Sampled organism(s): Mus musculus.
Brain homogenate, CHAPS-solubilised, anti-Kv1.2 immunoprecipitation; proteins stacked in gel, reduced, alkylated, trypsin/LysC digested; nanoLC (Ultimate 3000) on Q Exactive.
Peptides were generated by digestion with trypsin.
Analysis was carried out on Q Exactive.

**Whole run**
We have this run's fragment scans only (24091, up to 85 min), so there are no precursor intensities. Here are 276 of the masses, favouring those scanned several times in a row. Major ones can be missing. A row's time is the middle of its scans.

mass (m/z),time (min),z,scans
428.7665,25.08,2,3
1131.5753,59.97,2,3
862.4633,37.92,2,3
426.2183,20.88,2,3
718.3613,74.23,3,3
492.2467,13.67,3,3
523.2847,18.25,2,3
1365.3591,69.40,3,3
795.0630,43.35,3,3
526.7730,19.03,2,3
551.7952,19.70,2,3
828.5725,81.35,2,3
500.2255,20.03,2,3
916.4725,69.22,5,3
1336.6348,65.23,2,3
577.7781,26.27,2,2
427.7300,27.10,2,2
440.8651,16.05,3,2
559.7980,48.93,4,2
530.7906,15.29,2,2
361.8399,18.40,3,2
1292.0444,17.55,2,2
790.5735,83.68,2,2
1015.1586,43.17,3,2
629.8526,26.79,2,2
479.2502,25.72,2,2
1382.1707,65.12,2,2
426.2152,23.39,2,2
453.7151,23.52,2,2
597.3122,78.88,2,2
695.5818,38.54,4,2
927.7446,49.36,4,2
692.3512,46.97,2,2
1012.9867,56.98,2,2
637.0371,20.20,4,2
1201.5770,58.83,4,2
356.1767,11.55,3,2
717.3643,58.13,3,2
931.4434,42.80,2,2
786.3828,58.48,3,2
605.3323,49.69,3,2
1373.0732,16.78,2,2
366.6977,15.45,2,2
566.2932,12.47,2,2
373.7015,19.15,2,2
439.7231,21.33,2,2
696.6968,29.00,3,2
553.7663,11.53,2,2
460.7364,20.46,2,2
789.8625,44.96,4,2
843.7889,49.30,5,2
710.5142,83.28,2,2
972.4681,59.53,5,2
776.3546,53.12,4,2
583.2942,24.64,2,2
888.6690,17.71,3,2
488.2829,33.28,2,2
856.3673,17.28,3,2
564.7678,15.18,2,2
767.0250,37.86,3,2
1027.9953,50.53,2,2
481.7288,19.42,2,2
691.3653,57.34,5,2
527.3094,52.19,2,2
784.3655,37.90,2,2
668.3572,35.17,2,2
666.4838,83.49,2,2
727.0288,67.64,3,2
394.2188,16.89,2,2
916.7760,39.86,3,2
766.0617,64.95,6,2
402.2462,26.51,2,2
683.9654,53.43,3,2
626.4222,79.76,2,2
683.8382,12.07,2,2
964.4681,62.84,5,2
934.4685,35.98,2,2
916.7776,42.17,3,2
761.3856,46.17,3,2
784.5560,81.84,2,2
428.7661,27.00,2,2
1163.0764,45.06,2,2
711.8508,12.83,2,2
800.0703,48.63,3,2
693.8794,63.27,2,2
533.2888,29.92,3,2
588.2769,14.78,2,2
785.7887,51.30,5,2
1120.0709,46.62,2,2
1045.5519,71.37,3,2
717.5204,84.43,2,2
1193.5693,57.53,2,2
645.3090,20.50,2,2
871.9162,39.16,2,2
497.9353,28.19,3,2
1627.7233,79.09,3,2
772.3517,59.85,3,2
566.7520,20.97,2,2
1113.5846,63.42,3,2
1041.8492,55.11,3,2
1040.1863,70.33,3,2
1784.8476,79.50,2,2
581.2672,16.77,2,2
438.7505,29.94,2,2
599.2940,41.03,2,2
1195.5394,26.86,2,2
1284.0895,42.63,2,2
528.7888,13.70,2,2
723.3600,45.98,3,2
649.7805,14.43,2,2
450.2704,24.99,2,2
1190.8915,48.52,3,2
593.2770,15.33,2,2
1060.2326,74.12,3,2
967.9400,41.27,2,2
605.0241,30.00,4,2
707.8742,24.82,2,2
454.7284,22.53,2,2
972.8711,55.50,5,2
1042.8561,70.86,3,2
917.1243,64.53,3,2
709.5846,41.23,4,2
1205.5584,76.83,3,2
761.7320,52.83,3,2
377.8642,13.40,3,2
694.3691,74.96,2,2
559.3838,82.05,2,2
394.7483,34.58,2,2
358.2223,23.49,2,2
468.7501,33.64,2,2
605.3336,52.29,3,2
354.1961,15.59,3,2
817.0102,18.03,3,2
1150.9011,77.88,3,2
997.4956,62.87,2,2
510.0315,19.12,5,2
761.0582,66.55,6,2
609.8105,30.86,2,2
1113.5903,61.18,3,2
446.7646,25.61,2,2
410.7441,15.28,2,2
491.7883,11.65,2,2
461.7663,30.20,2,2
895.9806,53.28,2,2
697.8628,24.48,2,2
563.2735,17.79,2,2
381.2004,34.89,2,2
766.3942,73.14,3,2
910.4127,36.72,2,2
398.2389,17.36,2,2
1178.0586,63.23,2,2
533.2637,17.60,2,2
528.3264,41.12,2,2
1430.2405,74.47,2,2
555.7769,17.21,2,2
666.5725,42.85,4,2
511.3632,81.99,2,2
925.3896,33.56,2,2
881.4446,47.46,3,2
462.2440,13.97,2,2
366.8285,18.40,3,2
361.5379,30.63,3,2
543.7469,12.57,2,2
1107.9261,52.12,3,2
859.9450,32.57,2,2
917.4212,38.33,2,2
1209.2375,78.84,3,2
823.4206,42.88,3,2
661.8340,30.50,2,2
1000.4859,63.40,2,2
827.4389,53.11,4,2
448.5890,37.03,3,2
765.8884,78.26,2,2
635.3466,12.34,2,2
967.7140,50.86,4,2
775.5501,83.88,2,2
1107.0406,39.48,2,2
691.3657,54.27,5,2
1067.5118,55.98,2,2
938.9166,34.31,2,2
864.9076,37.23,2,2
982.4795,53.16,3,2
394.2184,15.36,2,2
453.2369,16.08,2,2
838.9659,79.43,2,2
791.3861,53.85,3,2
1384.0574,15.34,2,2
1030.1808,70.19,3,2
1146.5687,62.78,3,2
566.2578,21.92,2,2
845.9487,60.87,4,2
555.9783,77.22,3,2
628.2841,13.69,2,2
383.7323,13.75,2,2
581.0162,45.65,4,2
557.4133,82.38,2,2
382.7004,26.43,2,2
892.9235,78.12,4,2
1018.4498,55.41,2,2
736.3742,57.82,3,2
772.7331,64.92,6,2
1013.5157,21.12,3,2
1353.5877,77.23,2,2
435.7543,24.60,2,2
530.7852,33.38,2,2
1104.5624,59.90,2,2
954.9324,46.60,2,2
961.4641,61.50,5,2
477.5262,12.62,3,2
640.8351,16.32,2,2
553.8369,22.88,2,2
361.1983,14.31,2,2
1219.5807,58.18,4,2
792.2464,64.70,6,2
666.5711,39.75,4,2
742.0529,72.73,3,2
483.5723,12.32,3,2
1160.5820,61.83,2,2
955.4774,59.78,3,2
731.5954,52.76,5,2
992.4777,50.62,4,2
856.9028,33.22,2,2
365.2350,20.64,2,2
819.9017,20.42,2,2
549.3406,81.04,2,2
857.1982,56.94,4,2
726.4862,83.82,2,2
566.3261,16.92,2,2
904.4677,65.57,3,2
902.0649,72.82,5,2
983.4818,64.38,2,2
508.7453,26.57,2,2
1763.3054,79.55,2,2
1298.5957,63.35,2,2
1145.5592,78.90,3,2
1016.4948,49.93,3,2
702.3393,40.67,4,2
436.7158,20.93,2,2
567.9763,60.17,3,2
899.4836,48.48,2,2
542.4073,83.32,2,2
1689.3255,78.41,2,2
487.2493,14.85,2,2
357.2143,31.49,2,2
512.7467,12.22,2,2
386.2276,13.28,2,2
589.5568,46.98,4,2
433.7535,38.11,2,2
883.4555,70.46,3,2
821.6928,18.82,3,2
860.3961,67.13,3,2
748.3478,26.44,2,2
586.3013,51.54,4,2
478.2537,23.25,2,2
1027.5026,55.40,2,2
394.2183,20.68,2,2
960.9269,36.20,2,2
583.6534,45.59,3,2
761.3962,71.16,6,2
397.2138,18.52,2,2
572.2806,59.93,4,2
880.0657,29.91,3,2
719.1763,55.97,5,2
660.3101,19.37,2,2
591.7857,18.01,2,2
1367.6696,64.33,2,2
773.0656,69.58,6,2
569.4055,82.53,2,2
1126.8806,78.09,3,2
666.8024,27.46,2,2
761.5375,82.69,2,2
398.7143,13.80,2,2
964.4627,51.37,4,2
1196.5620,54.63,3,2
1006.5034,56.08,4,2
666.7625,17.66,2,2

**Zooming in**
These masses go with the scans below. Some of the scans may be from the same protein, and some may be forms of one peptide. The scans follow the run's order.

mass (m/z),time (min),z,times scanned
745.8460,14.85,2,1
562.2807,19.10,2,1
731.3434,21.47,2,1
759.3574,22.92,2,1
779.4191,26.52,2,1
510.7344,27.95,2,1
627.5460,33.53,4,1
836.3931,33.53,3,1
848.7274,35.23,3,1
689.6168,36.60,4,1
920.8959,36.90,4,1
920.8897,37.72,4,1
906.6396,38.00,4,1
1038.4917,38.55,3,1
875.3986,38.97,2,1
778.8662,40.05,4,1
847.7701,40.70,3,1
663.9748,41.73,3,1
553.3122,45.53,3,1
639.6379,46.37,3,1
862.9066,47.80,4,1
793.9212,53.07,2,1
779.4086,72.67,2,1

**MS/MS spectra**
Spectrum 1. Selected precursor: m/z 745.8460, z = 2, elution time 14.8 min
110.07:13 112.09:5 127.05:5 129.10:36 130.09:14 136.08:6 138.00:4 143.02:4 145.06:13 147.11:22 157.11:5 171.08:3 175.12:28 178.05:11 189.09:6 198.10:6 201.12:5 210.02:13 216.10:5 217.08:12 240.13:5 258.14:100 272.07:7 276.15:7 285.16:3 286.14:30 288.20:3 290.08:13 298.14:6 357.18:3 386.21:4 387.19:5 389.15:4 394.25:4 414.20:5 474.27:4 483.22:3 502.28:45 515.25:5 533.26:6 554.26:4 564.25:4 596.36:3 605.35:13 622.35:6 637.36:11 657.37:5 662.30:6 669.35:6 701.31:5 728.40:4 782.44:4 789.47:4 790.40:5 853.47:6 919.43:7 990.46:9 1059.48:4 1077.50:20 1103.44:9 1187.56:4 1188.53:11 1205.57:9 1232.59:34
Ions assigned: 276.15 y_2, 533.26 y_4, 662.30 y_5, 790.40 y_6, 919.43 y_7, 990.46 y_8, 1077.50 y_9, 1205.57 y_10, 286.14 b_2, 414.20 b_3, 701.31 b_6, 387.19 y_3-NH3, 515.25 y_4-H2O, 1059.48 y_9-H2O, 1187.56 y_10-H2O, 1188.53 y_10-NH3, 483.22 b_4-H2O, 554.26 b_5-H2O, 258.14 a_2, 386.21 a_3
Best candidate: [Carbamidomethyl]-DLQSAEKEEQEK
Confidence: 50%
Could also be: D[Carbamidomethyl]LQSAEKEEQEK [25%]
Source protein: Synaptotagmin-1 (Syt1, P46096), if the peptide is right

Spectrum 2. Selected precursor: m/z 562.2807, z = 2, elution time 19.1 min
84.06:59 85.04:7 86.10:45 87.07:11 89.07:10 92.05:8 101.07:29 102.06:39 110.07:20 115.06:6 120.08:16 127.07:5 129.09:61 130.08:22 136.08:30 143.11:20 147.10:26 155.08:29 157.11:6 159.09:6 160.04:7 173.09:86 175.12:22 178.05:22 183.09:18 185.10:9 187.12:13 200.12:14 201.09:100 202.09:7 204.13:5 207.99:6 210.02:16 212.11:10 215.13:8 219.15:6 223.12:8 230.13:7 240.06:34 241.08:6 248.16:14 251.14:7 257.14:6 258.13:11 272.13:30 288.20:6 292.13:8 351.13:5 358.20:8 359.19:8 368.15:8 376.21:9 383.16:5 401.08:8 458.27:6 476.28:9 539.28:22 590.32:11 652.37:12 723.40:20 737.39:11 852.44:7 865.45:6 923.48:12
Ions assigned: 248.16 y_2, 376.21 y_3, 539.28 y_4, 652.37 y_5, 723.40 y_6, 852.44 y_7, 923.48 y_8, 201.09 b_2, 272.13 b_3, 359.19 y_3-NH3, 383.16 b_4-H2O, 173.09 a_2, 86.10 immonium L/I, 101.07 immonium Q, 102.06 immonium E, 136.08 immonium Y
Best candidate: AEAEALYQTK
Confidence: 99%
Could also be: nothing close
Source protein: Keratin, type II cytoskeletal 2 oral (Krt76, Q3UV17) (or a close relative), a common contaminant

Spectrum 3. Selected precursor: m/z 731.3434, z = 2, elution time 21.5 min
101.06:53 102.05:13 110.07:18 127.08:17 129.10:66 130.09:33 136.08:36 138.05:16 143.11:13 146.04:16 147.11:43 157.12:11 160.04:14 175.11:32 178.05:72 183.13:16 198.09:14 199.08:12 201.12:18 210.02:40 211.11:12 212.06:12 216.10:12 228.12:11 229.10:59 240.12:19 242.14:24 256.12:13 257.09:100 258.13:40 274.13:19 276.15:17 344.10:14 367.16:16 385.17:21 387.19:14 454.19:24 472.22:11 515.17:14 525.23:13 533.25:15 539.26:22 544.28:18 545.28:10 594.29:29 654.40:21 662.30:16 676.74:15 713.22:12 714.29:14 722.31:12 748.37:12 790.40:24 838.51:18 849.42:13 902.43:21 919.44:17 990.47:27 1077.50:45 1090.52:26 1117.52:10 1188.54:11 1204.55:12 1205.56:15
Ions assigned: 276.15 y_2, 533.25 y_4, 662.30 y_5, 790.40 y_6, 919.44 y_7, 990.47 y_8, 1077.50 y_9, 539.26 y_9^2, 1205.56 y_10, 385.17 b_3, 130.09 y_1-NH3, 387.19 y_3-NH3, 1188.54 y_10-NH3, 367.16 b_3-H2O, 454.19 b_4-H2O, 525.23 b_5-H2O, 102.05 immonium E
Best candidate: [Formyl]-DLQSAEKEEQEK
Confidence: 85%
Could also be: nothing close
Source protein: Synaptotagmin-1 (Syt1, P46096)

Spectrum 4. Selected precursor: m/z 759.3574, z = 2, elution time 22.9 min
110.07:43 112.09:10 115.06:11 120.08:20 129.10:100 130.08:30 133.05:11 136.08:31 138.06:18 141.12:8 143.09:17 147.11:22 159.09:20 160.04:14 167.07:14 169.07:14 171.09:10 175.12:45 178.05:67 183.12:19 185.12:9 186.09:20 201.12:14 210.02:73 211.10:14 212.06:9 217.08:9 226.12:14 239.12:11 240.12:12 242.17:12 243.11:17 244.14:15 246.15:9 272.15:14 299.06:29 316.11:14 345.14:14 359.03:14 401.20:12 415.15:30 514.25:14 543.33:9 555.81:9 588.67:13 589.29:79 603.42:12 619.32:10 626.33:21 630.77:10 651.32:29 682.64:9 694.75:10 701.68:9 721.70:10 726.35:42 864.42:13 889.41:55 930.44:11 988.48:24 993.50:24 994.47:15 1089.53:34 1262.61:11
Ions assigned: 175.12 y_1, 589.29 y_5, 726.35 y_6, 889.41 y_7, 988.48 y_8, 1089.53 y_9, 186.09 b_2, 243.11 b_3, 110.07 immonium H, 112.09 immonium R-NH3, 136.08 immonium Y
Best candidate: GQGWTVYHPTSER
Confidence: 99%
Could also be: nothing close
Source protein: Serine/threonine-protein kinase WNK2 (Wnk2, Q3UH66)

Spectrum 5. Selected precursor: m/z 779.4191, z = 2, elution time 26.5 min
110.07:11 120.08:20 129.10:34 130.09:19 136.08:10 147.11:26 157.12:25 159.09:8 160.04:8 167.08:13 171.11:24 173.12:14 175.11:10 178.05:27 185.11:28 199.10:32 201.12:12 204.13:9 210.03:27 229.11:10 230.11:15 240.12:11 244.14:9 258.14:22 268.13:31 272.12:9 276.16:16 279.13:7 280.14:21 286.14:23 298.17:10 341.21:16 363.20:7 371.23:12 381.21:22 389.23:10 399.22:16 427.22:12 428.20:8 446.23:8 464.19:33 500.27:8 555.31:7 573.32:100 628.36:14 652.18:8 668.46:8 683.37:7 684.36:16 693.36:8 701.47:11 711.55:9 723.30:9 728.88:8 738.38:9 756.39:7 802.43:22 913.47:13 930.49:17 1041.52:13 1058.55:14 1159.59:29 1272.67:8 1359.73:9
Ions assigned: 147.11 y_1, 276.16 y_2, 389.23 y_3, 573.32 y_5, 802.43 y_7, 930.49 y_8, 1058.55 y_9, 1159.59 y_10, 1272.67 y_11, 1359.73 y_12, 728.88 y_13^2, 199.10 b_2, 286.14 b_3, 399.22 b_4, 500.27 b_5, 756.39 b_7, 130.09 y_1-NH3, 371.23 y_3-H2O, 555.31 y_5-H2O, 683.37 y_6-H2O, 684.36 y_6-NH3, 913.47 y_8-NH3, 1041.52 y_9-NH3, 268.13 b_3-H2O, 381.21 b_4-H2O, 738.38 b_7-H2O, 171.11 a_2, 427.22 int. PSLE
Best candidate: TPSLTQQTQPSLEK
Confidence: 90%
Could also be: nothing close
Source protein: Serine/threonine-protein kinase WNK2 (Wnk2, Q3UH66)

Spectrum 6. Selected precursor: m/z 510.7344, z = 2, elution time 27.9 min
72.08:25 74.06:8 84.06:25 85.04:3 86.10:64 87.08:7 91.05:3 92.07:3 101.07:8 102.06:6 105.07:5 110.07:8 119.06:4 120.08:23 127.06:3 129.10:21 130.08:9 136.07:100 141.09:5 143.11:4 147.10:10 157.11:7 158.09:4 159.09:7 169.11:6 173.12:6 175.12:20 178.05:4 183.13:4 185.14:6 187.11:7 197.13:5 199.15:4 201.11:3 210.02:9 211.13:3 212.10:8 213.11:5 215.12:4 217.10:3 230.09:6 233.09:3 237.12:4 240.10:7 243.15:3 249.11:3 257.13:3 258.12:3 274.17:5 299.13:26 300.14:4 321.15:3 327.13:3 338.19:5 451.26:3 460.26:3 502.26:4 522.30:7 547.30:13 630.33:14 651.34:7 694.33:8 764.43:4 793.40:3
Ions assigned: 175.12 y_1, 460.26 y_3, 547.30 y_4, 694.33 y_5, 327.13 b_2, 158.09 y_1-NH3, 630.33 y_5-CH4SO, 299.13 a_2, 72.08 immonium V, 136.07 immonium Y, 159.09 immonium W
Best candidate: YYM[Oxidation]SWVR
Confidence: 55%
Could also be: nothing close
Source protein: Igh protein (Igh, I6L985), if the peptide is right

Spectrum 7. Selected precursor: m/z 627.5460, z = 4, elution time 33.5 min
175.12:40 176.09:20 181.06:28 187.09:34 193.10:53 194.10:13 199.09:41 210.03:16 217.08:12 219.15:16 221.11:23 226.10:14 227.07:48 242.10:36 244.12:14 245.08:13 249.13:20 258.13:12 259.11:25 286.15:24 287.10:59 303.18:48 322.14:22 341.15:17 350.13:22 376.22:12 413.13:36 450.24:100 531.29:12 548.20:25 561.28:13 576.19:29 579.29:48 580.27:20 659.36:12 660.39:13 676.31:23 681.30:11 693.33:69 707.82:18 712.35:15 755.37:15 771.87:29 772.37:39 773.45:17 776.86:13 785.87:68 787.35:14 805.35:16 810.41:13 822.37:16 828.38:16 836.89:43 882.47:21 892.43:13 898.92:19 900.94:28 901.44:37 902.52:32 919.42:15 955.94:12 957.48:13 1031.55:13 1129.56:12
Ions assigned: 175.12 y_1, 303.18 y_2, 450.24 y_3, 579.29 y_4, 693.33 y_5, 822.37 y_6, 919.42 y_7, 1129.56 y_9, 836.89 y_13^2, 900.94 y_14^2, 957.48 y_15^2, 245.08 b_2, 286.15 y_2-NH3, 561.28 y_4-H2O, 676.31 y_5-NH3, 805.35 y_6-NH3, 828.38 y_13-NH3^2, 892.43 y_14-NH3^2, 413.13 b_4-H2O, 576.19 b_5-H2O, 785.87 b_13-H2O^2, 898.92 b_15-H2O^2, 955.94 b_16-H2O^2, 217.08 a_2, 350.13 int. EGY, 901.44 y_14^2 iso1
Best candidate: EDEGYIKEEERPLPENEFQR
Confidence: 99%
Could also be: nothing close
Source protein: Potassium voltage-gated channel subfamily A member 2 (Kcna2, P63141)

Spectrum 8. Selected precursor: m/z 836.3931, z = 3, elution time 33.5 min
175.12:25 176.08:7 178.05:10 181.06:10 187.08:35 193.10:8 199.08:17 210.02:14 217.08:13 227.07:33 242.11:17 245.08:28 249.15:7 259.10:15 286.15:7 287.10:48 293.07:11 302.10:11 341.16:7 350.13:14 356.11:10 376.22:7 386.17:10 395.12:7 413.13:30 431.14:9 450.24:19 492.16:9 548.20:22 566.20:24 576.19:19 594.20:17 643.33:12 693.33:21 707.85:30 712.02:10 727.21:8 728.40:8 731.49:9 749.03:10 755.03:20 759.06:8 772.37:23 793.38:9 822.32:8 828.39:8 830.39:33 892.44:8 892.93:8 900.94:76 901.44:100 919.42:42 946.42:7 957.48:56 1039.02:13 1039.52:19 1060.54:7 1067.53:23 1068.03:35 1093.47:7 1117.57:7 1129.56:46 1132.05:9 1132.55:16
Same neutral mass as scan 7, in a different charge state and at about the same time. Recurring here: scan 7's b_2, y_1, y_3, y_5, y_7, y_9, y_14^2 and y_15^2.
Ions assigned: 175.12 y_1, 450.24 y_3, 693.33 y_5, 919.42 y_7, 1129.56 y_9, 643.33 y_10^2, 707.85 y_11^2, 772.37 y_12^2, 900.94 y_14^2, 957.48 y_15^2, 1039.02 y_16^2, 1067.53 y_17^2, 712.02 y_17^3, 1132.05 y_18^2, 755.03 y_18^3, 793.38 y_19^3, 245.08 b_2, 431.14 b_4, 594.20 b_5, 1093.47 b_9, 286.15 y_2-NH3, 828.39 y_13-NH3^2, 356.11 b_3-H2O, 413.13 b_4-H2O, 576.19 b_5-H2O, 946.42 b_8-H2O, 217.08 a_2, 566.20 a_5, 830.39 parent-H2O^3, 302.10 int. DEG, 350.13 int. EGY, 901.44 y_14^2 iso1, 1039.52 y_16^2 iso1, 1068.03 y_17^2 iso1, 1132.55 y_18^2 iso1
Best candidate: EDEGYIKEEERPLPENEFQR
Confidence: 99%
Could also be: nothing close
Source protein: Potassium voltage-gated channel subfamily A member 2 (Kcna2, P63141)

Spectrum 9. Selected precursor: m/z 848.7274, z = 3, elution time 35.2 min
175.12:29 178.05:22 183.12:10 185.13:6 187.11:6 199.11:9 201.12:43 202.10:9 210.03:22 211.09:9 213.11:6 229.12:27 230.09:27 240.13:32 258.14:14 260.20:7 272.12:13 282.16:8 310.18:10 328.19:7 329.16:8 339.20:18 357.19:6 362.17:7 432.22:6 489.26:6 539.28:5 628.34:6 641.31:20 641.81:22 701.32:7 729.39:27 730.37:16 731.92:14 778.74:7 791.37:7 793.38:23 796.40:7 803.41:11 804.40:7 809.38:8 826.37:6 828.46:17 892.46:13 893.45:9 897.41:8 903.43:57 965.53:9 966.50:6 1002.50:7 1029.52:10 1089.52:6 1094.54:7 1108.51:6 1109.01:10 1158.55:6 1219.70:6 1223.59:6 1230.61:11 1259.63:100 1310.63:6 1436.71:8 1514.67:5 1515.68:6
Ions assigned: 175.12 y_1, 432.22 y_3, 793.38 y_6, 892.46 y_7, 1029.52 y_8, 1158.55 y_9, 1108.51 y_19^2, 229.12 b_2, 328.19 b_3, 809.38 b_8, 1514.67 b_14, 826.37 b_15^2, 628.34 y_5-CH4SO, 729.39 y_6-CH4SO, 828.46 y_7-CH4SO, 310.18 b_3-H2O, 791.37 b_8-H2O, 1089.52 b_11-H2O, 201.12 a_2, 362.17 int. TM[Oxidation]L, 1109.01 y_19^2 iso1, 1515.68 b_14 iso1
Best candidate: EVVAGSHELGQDYEHVTM[Oxidation]LQER selected as M+1
Confidence: 85%
Could also be: nothing close
Source protein: Spectrin beta chain, non-erythrocytic 1 (Sptbn1, Q62261)

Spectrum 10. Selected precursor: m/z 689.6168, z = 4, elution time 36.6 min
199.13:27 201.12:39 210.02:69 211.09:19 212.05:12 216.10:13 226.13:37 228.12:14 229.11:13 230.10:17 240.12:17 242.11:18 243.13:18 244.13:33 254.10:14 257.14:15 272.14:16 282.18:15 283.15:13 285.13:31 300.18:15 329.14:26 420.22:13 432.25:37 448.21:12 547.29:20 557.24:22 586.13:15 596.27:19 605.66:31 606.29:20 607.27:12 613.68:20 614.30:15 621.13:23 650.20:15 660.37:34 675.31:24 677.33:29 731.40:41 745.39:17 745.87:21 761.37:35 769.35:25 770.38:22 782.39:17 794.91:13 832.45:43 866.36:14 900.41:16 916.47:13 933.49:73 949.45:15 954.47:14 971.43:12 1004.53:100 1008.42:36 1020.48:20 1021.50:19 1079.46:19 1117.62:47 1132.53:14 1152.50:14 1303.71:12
Ions assigned: 432.25 y_3, 547.29 y_4, 660.37 y_5, 731.40 y_6, 832.45 y_7, 933.49 y_8, 1004.53 y_9, 1117.62 y_10, 1303.71 y_12, 285.13 b_2, 557.24 b_5, 782.39 b_7, 677.33 b_14^2, 770.38 b_16^2, 916.47 y_8-NH3, 949.45 b_9-NH3, 761.37 b_16-H2O^2, 257.14 a_2
Best candidate: HFNTGPKPSSTAAGVSVIATTALDKER
Confidence: 99%
Could also be: nothing close
Source protein: Serine/threonine-protein kinase DCLK1 (Dclk1, Q9JLM8)

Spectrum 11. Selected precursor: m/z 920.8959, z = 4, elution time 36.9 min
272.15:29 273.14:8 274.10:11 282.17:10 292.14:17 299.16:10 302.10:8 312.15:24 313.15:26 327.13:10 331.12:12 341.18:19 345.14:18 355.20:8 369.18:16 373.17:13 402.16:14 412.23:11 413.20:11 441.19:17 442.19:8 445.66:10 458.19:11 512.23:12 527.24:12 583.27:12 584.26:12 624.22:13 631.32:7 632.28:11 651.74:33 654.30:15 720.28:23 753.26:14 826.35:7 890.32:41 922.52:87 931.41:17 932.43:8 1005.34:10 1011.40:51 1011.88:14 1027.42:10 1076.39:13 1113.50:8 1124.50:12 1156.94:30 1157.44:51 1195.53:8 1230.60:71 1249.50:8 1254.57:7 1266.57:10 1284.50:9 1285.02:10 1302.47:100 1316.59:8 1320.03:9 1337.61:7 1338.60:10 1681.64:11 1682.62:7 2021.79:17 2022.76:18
Ions assigned: 624.22 y_4, 753.26 y_5, 890.32 y_6, 445.66 y_6^2, 1005.34 y_7, 1076.39 y_8, 1302.47 y_10, 651.74 y_10^2, 1681.64 y_13, 2021.79 y_16, 1011.40 y_16^2, 720.28 y_17^3, 1156.94 y_19^2, 1284.50 y_22^2, 1320.03 y_23^2, 1113.50 b_11, 1338.60 b_26^2, 355.20 b_4-H2O, 527.24 b_6-H2O, 274.10 int. TGD, 292.14 int. PGH, 312.15 int. DPV, 327.13 int. QDT-H2O, 345.14 int. QDT, 369.18 int. PVD[Carbamidomethyl], 442.19 int. PQDT, 632.28 int. PGHPQD, 1157.44 y_19^2 iso1
Best candidate: TVATGDPVD[Carbamidomethyl]EAAALPGHPQDTYDPEADHEC[Carbamidomethyl]C[Carbamidomethyl]ER
Confidence: 10%
Could also be: TVATGD[Carbamidomethyl]PVDEAAALPGHPQDTYDPEADHEC[Carbamidomethyl]C[Carbamidomethyl]ER [10%]; TVATGDPVDE[Carbamidomethyl]AAALPGHPQDTYDPEADHEC[Carbamidomethyl]C[Carbamidomethyl]ER [10%]
Source protein: Potassium voltage-gated channel subfamily A member 2 (Kcna2, P63141), if the peptide is right

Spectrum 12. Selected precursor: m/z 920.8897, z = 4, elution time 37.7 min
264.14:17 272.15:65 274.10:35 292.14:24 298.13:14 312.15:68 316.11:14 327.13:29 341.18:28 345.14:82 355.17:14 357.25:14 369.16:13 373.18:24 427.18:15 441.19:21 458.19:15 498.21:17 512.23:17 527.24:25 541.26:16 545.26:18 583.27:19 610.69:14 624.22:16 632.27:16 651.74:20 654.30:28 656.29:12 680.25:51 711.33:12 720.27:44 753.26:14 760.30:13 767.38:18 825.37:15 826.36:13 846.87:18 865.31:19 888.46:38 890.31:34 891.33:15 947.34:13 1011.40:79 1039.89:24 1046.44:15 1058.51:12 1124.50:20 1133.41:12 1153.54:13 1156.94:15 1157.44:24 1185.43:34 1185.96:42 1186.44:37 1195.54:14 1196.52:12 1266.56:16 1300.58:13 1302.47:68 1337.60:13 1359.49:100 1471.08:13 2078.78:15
Ions assigned: 624.22 y_4, 753.26 y_5, 947.34 y_6, 1133.41 y_8, 1359.49 y_10, 680.25 y_10^2, 2078.78 y_16, 1039.89 y_16^2, 545.26 b_6, 527.24 b_6-H2O
Best candidate: TVATGDPVDEAAALPGHPQDTYDPEADH[Carbamidomethyl]EC[Carbamidomethyl]C[Carbamidomethyl]ER
Confidence: 30%
Could also be: TVATGDPVDEAAALPGHPQDTYDPEAD[Carbamidomethyl]HEC[Carbamidomethyl]C[Carbamidomethyl]ER [5%]
Source protein: Potassium voltage-gated channel subfamily A member 2 (Kcna2, P63141), if the peptide is right

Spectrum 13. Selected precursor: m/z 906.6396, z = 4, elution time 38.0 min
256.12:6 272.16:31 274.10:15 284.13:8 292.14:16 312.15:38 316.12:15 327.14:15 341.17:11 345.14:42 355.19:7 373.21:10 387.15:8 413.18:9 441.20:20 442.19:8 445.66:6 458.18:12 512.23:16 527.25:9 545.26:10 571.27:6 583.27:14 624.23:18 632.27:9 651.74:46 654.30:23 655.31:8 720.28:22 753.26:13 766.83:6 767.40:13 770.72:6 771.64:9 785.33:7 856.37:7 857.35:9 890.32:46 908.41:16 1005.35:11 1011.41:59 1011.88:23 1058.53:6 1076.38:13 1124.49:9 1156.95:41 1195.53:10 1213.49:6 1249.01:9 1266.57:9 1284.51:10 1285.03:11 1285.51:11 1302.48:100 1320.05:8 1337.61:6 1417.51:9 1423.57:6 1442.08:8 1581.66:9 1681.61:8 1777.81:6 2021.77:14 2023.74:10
Ions assigned: 624.23 y_4, 753.26 y_5, 890.32 y_6, 445.66 y_6^2, 1005.35 y_7, 1076.38 y_8, 1302.48 y_10, 651.74 y_10^2, 1417.51 y_11, 1681.61 y_13, 2021.77 y_16, 720.28 y_17^3, 1156.95 y_19^2, 771.64 y_19^3, 1213.49 y_20^2, 1249.01 y_21^2, 1284.51 y_22^2, 1320.05 y_23^2, 1442.08 y_25^2, 272.16 b_3, 373.21 b_4, 545.26 b_6, 527.25 b_6-H2O, 274.10 int. TGD, 292.14 int. PGH, 312.15 int. DPV, 345.14 int. QDT, 387.15 int. DEAA, 441.20 int. PVDE, 442.19 int. PQDT, 512.23 int. PVDEA, 583.27 int. PVDEAA
Best candidate: TVATGDPVDEAAALPGHPQDTYDPEADHEC[Carbamidomethyl]C[Carbamidomethyl]ER
Confidence: 99%
Could also be: nothing close
Source protein: Potassium voltage-gated channel subfamily A member 2 (Kcna2, P63141)

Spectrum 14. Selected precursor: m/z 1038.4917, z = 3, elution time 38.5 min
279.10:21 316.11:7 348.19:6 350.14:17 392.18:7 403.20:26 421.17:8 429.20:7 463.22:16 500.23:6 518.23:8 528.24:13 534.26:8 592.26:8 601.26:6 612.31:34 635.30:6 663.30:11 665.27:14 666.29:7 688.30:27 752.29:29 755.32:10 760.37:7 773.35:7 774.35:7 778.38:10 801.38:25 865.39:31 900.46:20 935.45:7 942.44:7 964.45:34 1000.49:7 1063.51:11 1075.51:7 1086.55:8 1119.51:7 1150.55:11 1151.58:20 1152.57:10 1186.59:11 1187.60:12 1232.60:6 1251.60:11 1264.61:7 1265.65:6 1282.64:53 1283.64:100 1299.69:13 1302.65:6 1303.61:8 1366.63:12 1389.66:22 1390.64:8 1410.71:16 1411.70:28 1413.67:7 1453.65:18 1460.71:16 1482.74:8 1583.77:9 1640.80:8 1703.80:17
Ions assigned: 403.20 y_3, 518.23 y_4, 665.27 y_5, 752.29 y_6, 865.39 y_7, 601.26 y_5-CH4SO, 688.30 y_6-CH4SO, 801.38 y_7-CH4SO, 1390.64 y_12-H2O
Best candidate: TLYDAELSQLQQDVTDTN[Deamidated]VILSM[Oxidation]DNNR
Confidence: 20%
Could also be: TLYDAELSQLQQDVTDTNVILSM[Oxidation]DNNR selected as M+1 [15%]; TLYDAELSQLQ[Deamidated]QDVTDTNVILSM[Oxidation]DNNR [5%]; TLYDAELSQ[Deamidated]LQQDVTDTNVILSM[Oxidation]DNNR [5%]
Source protein: Keratin, type II cytoskeletal 2 epidermal (Krt2, Q3TTY5) (or a close relative), a common contaminant, if the peptide is right

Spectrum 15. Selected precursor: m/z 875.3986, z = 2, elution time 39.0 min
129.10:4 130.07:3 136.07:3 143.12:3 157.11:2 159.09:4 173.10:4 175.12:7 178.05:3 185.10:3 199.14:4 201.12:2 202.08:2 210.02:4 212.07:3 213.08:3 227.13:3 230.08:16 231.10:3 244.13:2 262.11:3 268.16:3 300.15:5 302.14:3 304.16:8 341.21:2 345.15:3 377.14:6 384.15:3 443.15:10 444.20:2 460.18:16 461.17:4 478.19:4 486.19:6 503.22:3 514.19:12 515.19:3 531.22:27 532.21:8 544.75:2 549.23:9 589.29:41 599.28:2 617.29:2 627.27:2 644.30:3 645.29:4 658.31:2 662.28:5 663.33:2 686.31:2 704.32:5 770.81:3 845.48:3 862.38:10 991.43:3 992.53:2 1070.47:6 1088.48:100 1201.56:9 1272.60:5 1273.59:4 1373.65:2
Ions assigned: 175.12 y_1, 304.16 y_2, 589.29 y_5, 704.32 y_6, 862.38 y_8, 991.43 y_9, 1088.48 y_10, 544.75 y_10^2, 1201.56 y_11, 1272.60 y_12, 1373.65 y_13, 230.08 b_2, 377.14 b_3, 478.19 b_4, 549.23 b_5, 686.31 y_6-H2O, 1070.47 y_10-H2O, 212.07 b_2-H2O, 460.18 b_4-H2O, 531.22 b_5-H2O, 644.30 b_6-H2O, 645.29 b_6-NH3, 202.08 a_2
Best candidate: DNFTAIPEGTN[Deamidated]GVEER
Confidence: 99%
Could also be: nothing close
Source protein: Dihydropyrimidinase-related protein 3 (Dpysl3, Q62188)

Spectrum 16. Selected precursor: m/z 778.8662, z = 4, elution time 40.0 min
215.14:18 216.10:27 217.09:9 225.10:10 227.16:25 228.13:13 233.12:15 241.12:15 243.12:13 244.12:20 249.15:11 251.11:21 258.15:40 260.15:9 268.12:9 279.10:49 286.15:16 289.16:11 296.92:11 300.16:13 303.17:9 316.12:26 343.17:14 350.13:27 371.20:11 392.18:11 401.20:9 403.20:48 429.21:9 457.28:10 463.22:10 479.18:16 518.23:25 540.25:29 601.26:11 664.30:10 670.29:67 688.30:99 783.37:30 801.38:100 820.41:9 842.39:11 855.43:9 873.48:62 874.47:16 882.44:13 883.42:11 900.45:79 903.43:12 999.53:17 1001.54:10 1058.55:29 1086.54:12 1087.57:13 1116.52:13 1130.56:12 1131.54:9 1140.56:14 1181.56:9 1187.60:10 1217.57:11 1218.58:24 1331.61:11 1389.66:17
Ions assigned: no assignments
Best candidate: unknown

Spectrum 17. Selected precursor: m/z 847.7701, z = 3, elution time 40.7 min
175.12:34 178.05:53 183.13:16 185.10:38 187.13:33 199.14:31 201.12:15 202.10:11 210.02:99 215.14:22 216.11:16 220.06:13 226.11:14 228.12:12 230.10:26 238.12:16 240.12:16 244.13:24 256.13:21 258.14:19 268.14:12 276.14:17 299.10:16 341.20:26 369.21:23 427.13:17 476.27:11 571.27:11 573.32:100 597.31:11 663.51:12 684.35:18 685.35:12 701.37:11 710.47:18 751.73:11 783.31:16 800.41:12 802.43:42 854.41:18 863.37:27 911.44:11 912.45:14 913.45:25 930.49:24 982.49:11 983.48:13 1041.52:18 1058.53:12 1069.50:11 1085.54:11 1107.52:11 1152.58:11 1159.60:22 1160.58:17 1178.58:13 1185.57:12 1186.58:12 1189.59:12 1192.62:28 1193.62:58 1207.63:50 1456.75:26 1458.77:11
Against scan 5, the neutral mass is about 983.46 Da heavier. Recurring here: that scan's y_5, y_7, y_8, y_9 and y_10.
Ions assigned: 476.27 y_4, 573.32 y_5, 701.37 y_6, 802.43 y_7, 930.49 y_8, 1058.53 y_9, 1159.60 y_10, 1456.75 y_13, 1085.54 b_11, 684.35 y_6-NH3, 913.45 y_8-NH3, 1041.52 y_9-NH3, 912.45 b_18-NH3^2, 1189.59 b_23-NH3^2, 258.14 a_3, 238.12 int. PSA-H2O, 256.13 int. PSA, 369.21 int. LPSA, 571.27 int. PSALSD
Best candidate: GDLPSALSDKTPSLTQQTQPSLEK
Confidence: 90%
Could also be: nothing close
Source protein: Serine/threonine-protein kinase WNK2 (Wnk2, Q3UH66)

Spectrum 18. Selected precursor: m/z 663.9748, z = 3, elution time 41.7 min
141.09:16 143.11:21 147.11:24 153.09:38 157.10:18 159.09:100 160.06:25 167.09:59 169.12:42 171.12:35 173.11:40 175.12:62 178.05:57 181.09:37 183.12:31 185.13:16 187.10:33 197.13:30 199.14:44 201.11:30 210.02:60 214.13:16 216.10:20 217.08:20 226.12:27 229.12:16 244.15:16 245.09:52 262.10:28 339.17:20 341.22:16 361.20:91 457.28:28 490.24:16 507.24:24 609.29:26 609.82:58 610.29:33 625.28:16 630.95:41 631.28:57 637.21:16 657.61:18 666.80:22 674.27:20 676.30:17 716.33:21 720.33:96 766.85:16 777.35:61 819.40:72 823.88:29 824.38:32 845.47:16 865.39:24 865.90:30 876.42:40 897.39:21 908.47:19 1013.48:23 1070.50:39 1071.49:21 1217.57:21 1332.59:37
Ions assigned: 175.12 y_1, 361.20 y_2, 490.24 y_3, 676.30 y_4, 777.35 y_5, 876.42 y_6, 1013.48 y_7, 507.24 y_7^2, 1070.50 y_8, 1217.57 y_9, 609.29 y_9^2, 1332.59 y_10, 666.80 y_10^2, 716.33 y_11^2, 766.85 y_12^2, 823.88 y_13^2, 897.39 y_14^2, 630.95 y_15^3, 197.13 b_2, 159.09 immonium W, 631.28 y_15^3 iso1, 824.38 y_13^2 iso1
Best candidate: VPM[Oxidation]NTVDFGHVTE[Carbamidomethyl]EWR
Confidence: 70%
Could also be: nothing close
Source protein: Synaptotagmin-1 (Syt1, P46096), if the peptide is right

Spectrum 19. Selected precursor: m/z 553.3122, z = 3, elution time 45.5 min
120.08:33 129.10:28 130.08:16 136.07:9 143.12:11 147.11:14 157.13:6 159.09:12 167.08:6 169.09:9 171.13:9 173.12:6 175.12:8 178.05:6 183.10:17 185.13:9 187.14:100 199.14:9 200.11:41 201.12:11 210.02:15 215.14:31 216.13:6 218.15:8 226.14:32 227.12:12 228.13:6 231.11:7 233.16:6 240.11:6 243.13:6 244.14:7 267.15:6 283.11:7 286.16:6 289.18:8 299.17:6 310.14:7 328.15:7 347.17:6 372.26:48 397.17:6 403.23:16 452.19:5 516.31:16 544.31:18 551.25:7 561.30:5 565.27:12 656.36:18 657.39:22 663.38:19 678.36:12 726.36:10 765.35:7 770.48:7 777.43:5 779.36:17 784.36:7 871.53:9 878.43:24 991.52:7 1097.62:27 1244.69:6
Ions assigned: 372.26 y_3, 544.31 y_5, 657.39 y_6, 770.48 y_7, 871.53 y_8, 1097.62 y_10, 1244.69 y_11, 215.14 b_2, 561.30 b_5, 678.36 y_12-NH3^2, 187.14 a_2, 347.17 int. AQF, 120.08 immonium F
Best candidate: TLAQFPETLLGDPKK
Confidence: 99%
Could also be: nothing close
Source protein: Potassium voltage-gated channel subfamily A member 2 (Kcna2, P63141)

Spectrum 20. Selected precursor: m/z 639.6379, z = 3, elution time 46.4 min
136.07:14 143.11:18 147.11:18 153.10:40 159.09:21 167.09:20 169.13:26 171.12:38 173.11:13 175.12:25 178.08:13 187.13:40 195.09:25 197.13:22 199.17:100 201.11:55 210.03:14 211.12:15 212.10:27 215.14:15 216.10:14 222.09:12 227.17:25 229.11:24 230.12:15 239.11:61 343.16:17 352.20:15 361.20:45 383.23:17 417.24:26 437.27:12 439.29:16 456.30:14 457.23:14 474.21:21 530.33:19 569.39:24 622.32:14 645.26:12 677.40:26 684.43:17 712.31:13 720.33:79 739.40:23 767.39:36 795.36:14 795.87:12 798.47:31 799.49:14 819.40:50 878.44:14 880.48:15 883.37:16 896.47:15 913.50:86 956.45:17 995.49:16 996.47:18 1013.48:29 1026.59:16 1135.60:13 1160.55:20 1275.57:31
Ions assigned: 175.12 y_1, 361.20 y_2, 720.33 y_5, 819.40 y_6, 956.45 y_7, 1013.48 y_8, 1160.55 y_9, 1275.57 y_10, 197.13 b_2, 159.09 immonium W
Best candidate: VPMNTVDFGHVTEEWR
Confidence: 99%
Could also be: nothing close
Source protein: Synaptotagmin-1 (Syt1, P46096)

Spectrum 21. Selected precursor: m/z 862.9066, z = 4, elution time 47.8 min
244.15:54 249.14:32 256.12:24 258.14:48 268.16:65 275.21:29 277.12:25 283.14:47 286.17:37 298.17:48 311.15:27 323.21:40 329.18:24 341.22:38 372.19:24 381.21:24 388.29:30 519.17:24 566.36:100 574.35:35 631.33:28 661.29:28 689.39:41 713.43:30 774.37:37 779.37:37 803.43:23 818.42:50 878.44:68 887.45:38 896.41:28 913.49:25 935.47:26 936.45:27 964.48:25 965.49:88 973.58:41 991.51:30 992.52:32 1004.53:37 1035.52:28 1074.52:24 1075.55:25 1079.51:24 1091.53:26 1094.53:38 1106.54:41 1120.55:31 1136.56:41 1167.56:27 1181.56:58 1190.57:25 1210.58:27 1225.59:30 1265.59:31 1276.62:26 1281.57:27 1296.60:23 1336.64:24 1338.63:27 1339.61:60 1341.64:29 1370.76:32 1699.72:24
Ions assigned: 275.21 y_2, 388.29 y_3, 574.35 y_5, 689.39 y_6, 818.42 y_7, 965.49 y_8, 1094.53 y_9, 1181.56 y_10, 1296.60 y_11, 1699.72 y_15
Best candidate: VPTISITSFHSQSSYISSDNDSEFEDADIKK selected as M+1
Confidence: 75%
Could also be: VPTISITSFHSQ[Deamidated]SSYISSDNDSEFEDADIKK [5%]
Source protein: Serine/threonine-protein kinase WNK2 (Wnk2, Q3UH66)

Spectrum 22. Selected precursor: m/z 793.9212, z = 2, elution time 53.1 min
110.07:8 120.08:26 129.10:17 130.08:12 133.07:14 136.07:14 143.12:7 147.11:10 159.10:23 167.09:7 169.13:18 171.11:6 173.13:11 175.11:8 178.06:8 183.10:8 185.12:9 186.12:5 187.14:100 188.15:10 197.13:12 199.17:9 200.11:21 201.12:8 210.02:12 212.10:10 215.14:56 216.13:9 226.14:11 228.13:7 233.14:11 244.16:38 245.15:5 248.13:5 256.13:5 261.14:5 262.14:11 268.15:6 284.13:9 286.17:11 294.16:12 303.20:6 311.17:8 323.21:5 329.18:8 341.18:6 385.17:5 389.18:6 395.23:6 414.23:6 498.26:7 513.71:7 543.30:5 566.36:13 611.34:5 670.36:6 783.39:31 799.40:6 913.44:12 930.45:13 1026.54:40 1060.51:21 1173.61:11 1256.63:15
Ions assigned: 147.11 y_1, 1026.54 y_9, 1173.61 y_10, 215.14 b_2, 414.23 b_4, 341.18 y_3-H2O, 197.13 b_2-H2O, 543.30 b_5-H2O, 187.14 a_2, 385.17 int. PE[Carbamidomethyl]T, 611.34 int. PE[Carbamidomethyl]TLL, 120.08 immonium F
Best candidate: TLAQFPE[Carbamidomethyl]TLLGDPK
Confidence: 20%
Could also be: TLAQFPETLLGD[Carbamidomethyl]PK [15%]
Source protein: Potassium voltage-gated channel subfamily A member 2 (Kcna2, P63141), if the peptide is right

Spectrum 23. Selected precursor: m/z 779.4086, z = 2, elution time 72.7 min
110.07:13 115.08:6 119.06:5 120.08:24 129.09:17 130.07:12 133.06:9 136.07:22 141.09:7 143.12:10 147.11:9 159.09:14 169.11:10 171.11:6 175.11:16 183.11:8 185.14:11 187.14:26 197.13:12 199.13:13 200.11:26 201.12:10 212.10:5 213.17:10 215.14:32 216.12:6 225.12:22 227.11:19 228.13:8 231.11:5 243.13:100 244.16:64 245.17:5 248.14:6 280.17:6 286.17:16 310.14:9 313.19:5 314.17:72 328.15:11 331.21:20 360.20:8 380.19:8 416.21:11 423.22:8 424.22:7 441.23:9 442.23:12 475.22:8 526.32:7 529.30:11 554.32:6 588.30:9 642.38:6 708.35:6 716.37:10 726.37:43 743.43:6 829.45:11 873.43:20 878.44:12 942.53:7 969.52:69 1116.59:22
Ions assigned: 147.11 y_1, 416.21 y_4, 529.30 y_5, 642.38 y_6, 743.43 y_7, 969.52 y_9, 1116.59 y_10, 243.13 b_2, 314.17 b_3, 442.23 b_4, 225.12 b_2-H2O, 424.22 b_4-H2O, 215.14 a_2, 310.14 int. PET-H2O, 313.19 int. LAQ, 328.15 int. PET, 441.23 int. PETL, 554.32 int. PETLL, 120.08 immonium F
Best candidate: [Formyl]-TLAQFPETLLGDPK
Confidence: 75%
Could also be: T[Formyl]LAQFPETLLGDPK [10%]
Source protein: Potassium voltage-gated channel subfamily A member 2 (Kcna2, P63141)

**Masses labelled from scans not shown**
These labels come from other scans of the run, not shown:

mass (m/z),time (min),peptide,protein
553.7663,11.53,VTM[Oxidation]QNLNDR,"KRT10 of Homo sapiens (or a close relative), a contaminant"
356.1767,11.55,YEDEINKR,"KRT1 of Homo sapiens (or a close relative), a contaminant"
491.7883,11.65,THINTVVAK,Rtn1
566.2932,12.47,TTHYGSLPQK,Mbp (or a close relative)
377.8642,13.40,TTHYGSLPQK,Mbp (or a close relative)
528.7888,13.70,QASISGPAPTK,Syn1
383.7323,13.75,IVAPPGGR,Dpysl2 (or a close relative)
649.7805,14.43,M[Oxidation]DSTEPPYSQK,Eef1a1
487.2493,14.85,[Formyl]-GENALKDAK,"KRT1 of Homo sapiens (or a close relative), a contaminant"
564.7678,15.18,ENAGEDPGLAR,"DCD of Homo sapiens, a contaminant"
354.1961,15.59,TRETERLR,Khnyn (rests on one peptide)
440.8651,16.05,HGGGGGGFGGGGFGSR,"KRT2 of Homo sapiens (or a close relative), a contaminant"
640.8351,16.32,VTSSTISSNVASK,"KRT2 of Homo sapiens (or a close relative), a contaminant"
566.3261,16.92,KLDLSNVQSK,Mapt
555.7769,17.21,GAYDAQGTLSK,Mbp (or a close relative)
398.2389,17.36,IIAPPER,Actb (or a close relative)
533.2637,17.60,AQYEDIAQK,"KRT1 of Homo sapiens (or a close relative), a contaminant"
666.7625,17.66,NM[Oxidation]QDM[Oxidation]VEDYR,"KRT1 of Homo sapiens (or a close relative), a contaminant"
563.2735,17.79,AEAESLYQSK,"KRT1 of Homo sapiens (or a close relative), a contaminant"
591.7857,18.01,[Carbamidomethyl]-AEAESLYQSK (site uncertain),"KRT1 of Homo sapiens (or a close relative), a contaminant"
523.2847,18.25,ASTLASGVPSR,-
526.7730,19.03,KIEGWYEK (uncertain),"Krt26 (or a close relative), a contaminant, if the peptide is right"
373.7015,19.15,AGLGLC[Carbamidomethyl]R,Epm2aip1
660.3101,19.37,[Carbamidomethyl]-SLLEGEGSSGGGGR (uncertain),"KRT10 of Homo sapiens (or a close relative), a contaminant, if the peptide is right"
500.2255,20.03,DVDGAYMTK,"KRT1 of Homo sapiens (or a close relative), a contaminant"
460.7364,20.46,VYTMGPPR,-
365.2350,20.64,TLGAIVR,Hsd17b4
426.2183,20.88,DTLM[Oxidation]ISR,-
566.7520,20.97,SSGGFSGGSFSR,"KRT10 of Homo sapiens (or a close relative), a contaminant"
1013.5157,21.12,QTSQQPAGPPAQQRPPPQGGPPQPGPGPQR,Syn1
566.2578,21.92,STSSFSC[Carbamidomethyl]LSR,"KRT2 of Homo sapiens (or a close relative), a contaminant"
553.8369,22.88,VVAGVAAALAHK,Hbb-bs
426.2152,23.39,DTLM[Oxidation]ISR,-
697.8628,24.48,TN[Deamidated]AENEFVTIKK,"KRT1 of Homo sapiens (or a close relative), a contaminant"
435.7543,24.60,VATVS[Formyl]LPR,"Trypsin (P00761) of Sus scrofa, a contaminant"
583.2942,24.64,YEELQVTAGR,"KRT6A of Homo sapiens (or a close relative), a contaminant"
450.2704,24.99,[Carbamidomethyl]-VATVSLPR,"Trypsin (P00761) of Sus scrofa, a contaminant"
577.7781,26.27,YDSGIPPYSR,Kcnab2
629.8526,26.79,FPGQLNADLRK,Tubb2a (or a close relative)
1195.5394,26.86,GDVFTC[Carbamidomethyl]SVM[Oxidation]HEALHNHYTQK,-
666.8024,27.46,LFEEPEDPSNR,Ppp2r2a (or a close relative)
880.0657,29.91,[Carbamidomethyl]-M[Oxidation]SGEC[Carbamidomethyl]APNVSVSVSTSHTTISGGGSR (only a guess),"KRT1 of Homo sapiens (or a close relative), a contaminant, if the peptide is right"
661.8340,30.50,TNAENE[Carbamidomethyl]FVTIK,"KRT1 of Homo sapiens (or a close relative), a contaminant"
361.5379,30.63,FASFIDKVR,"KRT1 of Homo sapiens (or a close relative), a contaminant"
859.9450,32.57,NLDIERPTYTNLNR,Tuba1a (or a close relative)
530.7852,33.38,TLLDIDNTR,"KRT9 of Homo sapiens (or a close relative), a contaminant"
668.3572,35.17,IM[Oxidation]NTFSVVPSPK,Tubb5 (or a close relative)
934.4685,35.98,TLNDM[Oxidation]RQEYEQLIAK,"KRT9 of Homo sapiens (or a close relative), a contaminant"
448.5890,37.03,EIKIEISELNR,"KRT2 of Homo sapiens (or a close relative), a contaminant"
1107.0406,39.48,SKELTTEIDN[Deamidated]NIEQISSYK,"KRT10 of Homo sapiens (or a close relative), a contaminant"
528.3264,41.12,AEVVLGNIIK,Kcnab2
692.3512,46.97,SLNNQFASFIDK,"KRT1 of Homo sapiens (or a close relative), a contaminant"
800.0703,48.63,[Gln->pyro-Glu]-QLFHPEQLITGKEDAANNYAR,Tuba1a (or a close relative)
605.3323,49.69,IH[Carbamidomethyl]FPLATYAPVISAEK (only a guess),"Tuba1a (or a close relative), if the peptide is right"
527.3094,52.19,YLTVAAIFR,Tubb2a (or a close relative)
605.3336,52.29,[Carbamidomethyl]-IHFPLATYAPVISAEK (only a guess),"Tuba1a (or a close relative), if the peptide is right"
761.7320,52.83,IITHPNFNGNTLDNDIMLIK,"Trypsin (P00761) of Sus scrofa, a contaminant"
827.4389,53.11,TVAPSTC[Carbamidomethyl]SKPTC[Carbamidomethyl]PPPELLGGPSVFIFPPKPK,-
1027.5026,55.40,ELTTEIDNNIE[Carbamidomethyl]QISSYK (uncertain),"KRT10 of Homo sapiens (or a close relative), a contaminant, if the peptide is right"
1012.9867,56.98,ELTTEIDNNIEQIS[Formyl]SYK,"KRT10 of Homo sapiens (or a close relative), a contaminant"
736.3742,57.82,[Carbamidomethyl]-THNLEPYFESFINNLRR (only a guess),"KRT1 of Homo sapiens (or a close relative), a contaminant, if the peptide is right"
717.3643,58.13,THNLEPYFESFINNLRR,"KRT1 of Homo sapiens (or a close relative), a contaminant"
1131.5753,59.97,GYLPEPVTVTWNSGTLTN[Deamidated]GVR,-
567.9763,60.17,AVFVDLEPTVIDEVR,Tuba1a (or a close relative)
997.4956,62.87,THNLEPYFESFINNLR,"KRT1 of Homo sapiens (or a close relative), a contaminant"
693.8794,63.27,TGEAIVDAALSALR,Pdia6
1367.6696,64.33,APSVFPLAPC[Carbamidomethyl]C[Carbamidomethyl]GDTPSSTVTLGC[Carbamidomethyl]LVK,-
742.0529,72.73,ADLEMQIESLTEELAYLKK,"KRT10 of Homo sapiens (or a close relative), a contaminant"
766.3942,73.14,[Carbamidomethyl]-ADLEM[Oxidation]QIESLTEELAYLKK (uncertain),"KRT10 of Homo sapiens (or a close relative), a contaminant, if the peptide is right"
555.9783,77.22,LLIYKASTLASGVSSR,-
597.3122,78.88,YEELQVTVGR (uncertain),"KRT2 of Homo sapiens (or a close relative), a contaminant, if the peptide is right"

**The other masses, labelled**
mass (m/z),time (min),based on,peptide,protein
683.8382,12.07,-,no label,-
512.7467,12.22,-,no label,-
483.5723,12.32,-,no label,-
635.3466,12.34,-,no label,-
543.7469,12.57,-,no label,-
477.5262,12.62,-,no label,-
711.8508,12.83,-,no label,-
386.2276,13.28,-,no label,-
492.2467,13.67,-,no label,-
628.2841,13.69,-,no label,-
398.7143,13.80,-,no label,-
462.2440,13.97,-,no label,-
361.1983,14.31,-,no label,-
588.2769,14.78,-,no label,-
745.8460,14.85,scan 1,[Carbamidomethyl]-DLQSAEKEEQEK (uncertain),"Syt1, if the peptide is right"
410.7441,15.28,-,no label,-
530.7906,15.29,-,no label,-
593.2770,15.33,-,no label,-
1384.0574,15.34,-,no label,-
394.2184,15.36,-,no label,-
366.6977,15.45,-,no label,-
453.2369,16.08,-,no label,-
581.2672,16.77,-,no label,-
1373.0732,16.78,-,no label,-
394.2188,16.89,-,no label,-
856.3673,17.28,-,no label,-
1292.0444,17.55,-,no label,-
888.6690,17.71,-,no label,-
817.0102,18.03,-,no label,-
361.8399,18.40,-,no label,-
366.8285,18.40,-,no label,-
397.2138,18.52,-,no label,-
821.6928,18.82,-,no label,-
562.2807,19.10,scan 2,AEAEALYQTK,"Krt76 (or a close relative), a contaminant"
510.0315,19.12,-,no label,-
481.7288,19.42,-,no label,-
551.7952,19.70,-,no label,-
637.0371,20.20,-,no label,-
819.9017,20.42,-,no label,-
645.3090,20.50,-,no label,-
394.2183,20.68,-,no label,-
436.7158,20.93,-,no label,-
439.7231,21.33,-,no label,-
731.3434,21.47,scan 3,[Formyl]-DLQSAEKEEQEK,Syt1
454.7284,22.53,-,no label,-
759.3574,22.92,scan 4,GQGWTVYHPTSER,Wnk2
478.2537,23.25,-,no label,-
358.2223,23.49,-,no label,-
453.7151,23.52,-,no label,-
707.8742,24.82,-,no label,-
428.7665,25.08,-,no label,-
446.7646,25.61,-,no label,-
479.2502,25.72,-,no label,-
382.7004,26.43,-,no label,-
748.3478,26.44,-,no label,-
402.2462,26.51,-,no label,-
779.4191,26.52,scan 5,TPSLTQQTQPSLEK,Wnk2
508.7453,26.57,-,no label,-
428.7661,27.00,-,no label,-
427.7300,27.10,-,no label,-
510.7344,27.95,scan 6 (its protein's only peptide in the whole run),YYM[Oxidation]SWVR (uncertain),"Igh, if the peptide is right (rests on one peptide)"
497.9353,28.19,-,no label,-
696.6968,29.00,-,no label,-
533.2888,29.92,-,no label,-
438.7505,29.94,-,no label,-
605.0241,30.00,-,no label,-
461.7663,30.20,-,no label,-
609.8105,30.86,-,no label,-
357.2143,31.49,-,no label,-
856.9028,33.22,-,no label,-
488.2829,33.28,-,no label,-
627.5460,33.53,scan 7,EDEGYIKEEERPLPENEFQR,Kcna2
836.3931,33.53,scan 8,EDEGYIKEEERPLPENEFQR,Kcna2
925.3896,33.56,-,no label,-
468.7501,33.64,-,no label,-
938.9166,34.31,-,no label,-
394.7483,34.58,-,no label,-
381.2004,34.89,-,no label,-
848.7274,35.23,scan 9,EVVAGSHELGQDYEHVTM[Oxidation]LQER selected as M+1,Sptbn1
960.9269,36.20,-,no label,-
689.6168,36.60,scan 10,HFNTGPKPSSTAAGVSVIATTALDKER,Dclk1
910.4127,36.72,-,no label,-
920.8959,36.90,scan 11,TVATGDPVD[Carbamidomethyl]EAAALPGHPQDTYDPEADHEC[Carbamidomethyl]C[Carbamidomethyl]ER (only a guess),"Kcna2, if the peptide is right"
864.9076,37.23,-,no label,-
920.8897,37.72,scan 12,TVATGDPVDEAAALPGHPQDTYDPEADH[Carbamidomethyl]EC[Carbamidomethyl]C[Carbamidomethyl]ER (only a guess),"Kcna2, if the peptide is right"
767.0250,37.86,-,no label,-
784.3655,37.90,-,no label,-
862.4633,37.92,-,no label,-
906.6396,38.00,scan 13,TVATGDPVDEAAALPGHPQDTYDPEADHEC[Carbamidomethyl]C[Carbamidomethyl]ER,Kcna2
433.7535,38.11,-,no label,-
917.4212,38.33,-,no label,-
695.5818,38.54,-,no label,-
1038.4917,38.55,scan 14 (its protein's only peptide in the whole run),TLYDAELSQLQQDVTDTN[Deamidated]VILSM[Oxidation]DNNR (only a guess),"Krt2 (or a close relative), a contaminant, if the peptide is right (rests on one peptide)"
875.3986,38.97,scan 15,DNFTAIPEGTN[Deamidated]GVEER,Dpysl3
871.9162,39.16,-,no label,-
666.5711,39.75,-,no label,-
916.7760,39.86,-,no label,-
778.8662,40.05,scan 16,no label,-
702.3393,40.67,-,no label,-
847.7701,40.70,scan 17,GDLPSALSDKTPSLTQQTQPSLEK,Wnk2
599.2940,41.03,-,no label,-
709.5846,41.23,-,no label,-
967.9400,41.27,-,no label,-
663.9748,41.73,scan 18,VPM[Oxidation]NTVDFGHVTE[Carbamidomethyl]EWR (uncertain),"Syt1, if the peptide is right"
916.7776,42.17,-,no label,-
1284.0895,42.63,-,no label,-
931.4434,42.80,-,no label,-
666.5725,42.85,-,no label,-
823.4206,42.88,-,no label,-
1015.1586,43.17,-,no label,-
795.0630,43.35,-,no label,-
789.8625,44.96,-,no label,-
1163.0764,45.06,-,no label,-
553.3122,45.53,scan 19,TLAQFPETLLGDPKK,Kcna2
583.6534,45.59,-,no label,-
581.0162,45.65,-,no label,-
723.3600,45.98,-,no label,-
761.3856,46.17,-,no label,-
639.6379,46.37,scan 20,VPMNTVDFGHVTEEWR,Syt1
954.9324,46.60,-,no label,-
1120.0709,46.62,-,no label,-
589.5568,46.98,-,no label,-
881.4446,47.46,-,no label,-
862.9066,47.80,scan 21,VPTISITSFHSQSSYISSDNDSEFEDADIKK selected as M+1 (uncertain),Wnk2
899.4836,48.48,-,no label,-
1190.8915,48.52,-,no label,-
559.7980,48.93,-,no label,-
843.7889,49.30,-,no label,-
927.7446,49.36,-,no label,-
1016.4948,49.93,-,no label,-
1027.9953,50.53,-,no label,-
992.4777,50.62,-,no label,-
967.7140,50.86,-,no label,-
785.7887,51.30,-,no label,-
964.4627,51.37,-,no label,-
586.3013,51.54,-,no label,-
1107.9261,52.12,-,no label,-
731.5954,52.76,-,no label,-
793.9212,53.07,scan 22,TLAQFPE[Carbamidomethyl]TLLGDPK (only a guess),"Kcna2, if the peptide is right"
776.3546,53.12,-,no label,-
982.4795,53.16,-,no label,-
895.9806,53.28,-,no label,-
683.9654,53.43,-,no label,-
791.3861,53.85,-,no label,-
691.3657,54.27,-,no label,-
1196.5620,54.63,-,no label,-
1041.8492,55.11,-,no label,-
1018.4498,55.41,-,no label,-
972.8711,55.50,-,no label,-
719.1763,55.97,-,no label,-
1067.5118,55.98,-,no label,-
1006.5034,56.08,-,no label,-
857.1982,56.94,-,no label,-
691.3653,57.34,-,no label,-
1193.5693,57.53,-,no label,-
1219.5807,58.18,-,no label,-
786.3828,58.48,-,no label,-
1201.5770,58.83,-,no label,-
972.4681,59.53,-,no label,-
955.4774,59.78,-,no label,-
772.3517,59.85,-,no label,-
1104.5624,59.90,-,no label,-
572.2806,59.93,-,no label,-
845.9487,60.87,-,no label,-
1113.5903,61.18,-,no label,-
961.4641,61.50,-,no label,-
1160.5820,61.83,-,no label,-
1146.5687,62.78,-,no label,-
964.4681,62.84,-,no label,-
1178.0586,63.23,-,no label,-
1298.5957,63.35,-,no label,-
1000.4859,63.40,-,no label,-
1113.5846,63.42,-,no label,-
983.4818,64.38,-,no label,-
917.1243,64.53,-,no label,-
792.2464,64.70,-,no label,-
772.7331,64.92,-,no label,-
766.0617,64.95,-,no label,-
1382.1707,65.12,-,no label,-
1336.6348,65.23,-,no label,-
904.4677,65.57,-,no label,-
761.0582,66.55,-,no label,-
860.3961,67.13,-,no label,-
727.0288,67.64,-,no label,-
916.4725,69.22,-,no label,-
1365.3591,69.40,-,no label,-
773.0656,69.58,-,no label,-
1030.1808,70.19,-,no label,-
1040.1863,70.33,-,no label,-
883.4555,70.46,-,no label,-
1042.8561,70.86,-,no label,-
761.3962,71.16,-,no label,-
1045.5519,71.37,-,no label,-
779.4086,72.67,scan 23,[Formyl]-TLAQFPETLLGDPK (site uncertain),Kcna2
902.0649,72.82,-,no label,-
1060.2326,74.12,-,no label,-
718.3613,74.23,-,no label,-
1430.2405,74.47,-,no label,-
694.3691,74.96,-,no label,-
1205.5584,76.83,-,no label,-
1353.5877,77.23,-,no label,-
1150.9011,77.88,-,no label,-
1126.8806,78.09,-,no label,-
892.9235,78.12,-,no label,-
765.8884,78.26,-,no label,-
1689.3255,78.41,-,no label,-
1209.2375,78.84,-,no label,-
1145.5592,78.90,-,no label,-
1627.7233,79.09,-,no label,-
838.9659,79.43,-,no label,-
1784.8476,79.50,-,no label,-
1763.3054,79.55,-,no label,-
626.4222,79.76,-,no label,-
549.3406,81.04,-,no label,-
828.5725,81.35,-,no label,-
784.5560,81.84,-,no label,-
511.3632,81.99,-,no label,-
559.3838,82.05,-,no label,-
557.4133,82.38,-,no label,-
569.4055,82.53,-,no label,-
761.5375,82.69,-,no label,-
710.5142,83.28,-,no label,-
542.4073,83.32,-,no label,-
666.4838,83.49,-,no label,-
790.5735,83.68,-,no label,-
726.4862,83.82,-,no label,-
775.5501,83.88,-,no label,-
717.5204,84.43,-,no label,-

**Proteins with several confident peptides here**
- Scans 3 and 20: 2 peptides of Synaptotagmin-1 (Syt1, P46096). These scans cover residues 245-272 of its 421 residues. Scans 1 and 18 may belong here too.
- Scans 4, 5, 17 and 21: 4 peptides of Serine/threonine-protein kinase WNK2 (Wnk2, Q3UH66). These scans cover residues 1546-1569, 1810-1840 and 1969-1981 of its 2149 residues.
- Scans 7, 8, 13, 19 and 23: 4 peptides of Potassium voltage-gated channel subfamily A member 2 (Kcna2, P63141). These scans cover residues 2-34, 50-64 and 128-147 of its 499 residues. Scans 11, 12 and 22 may belong here too.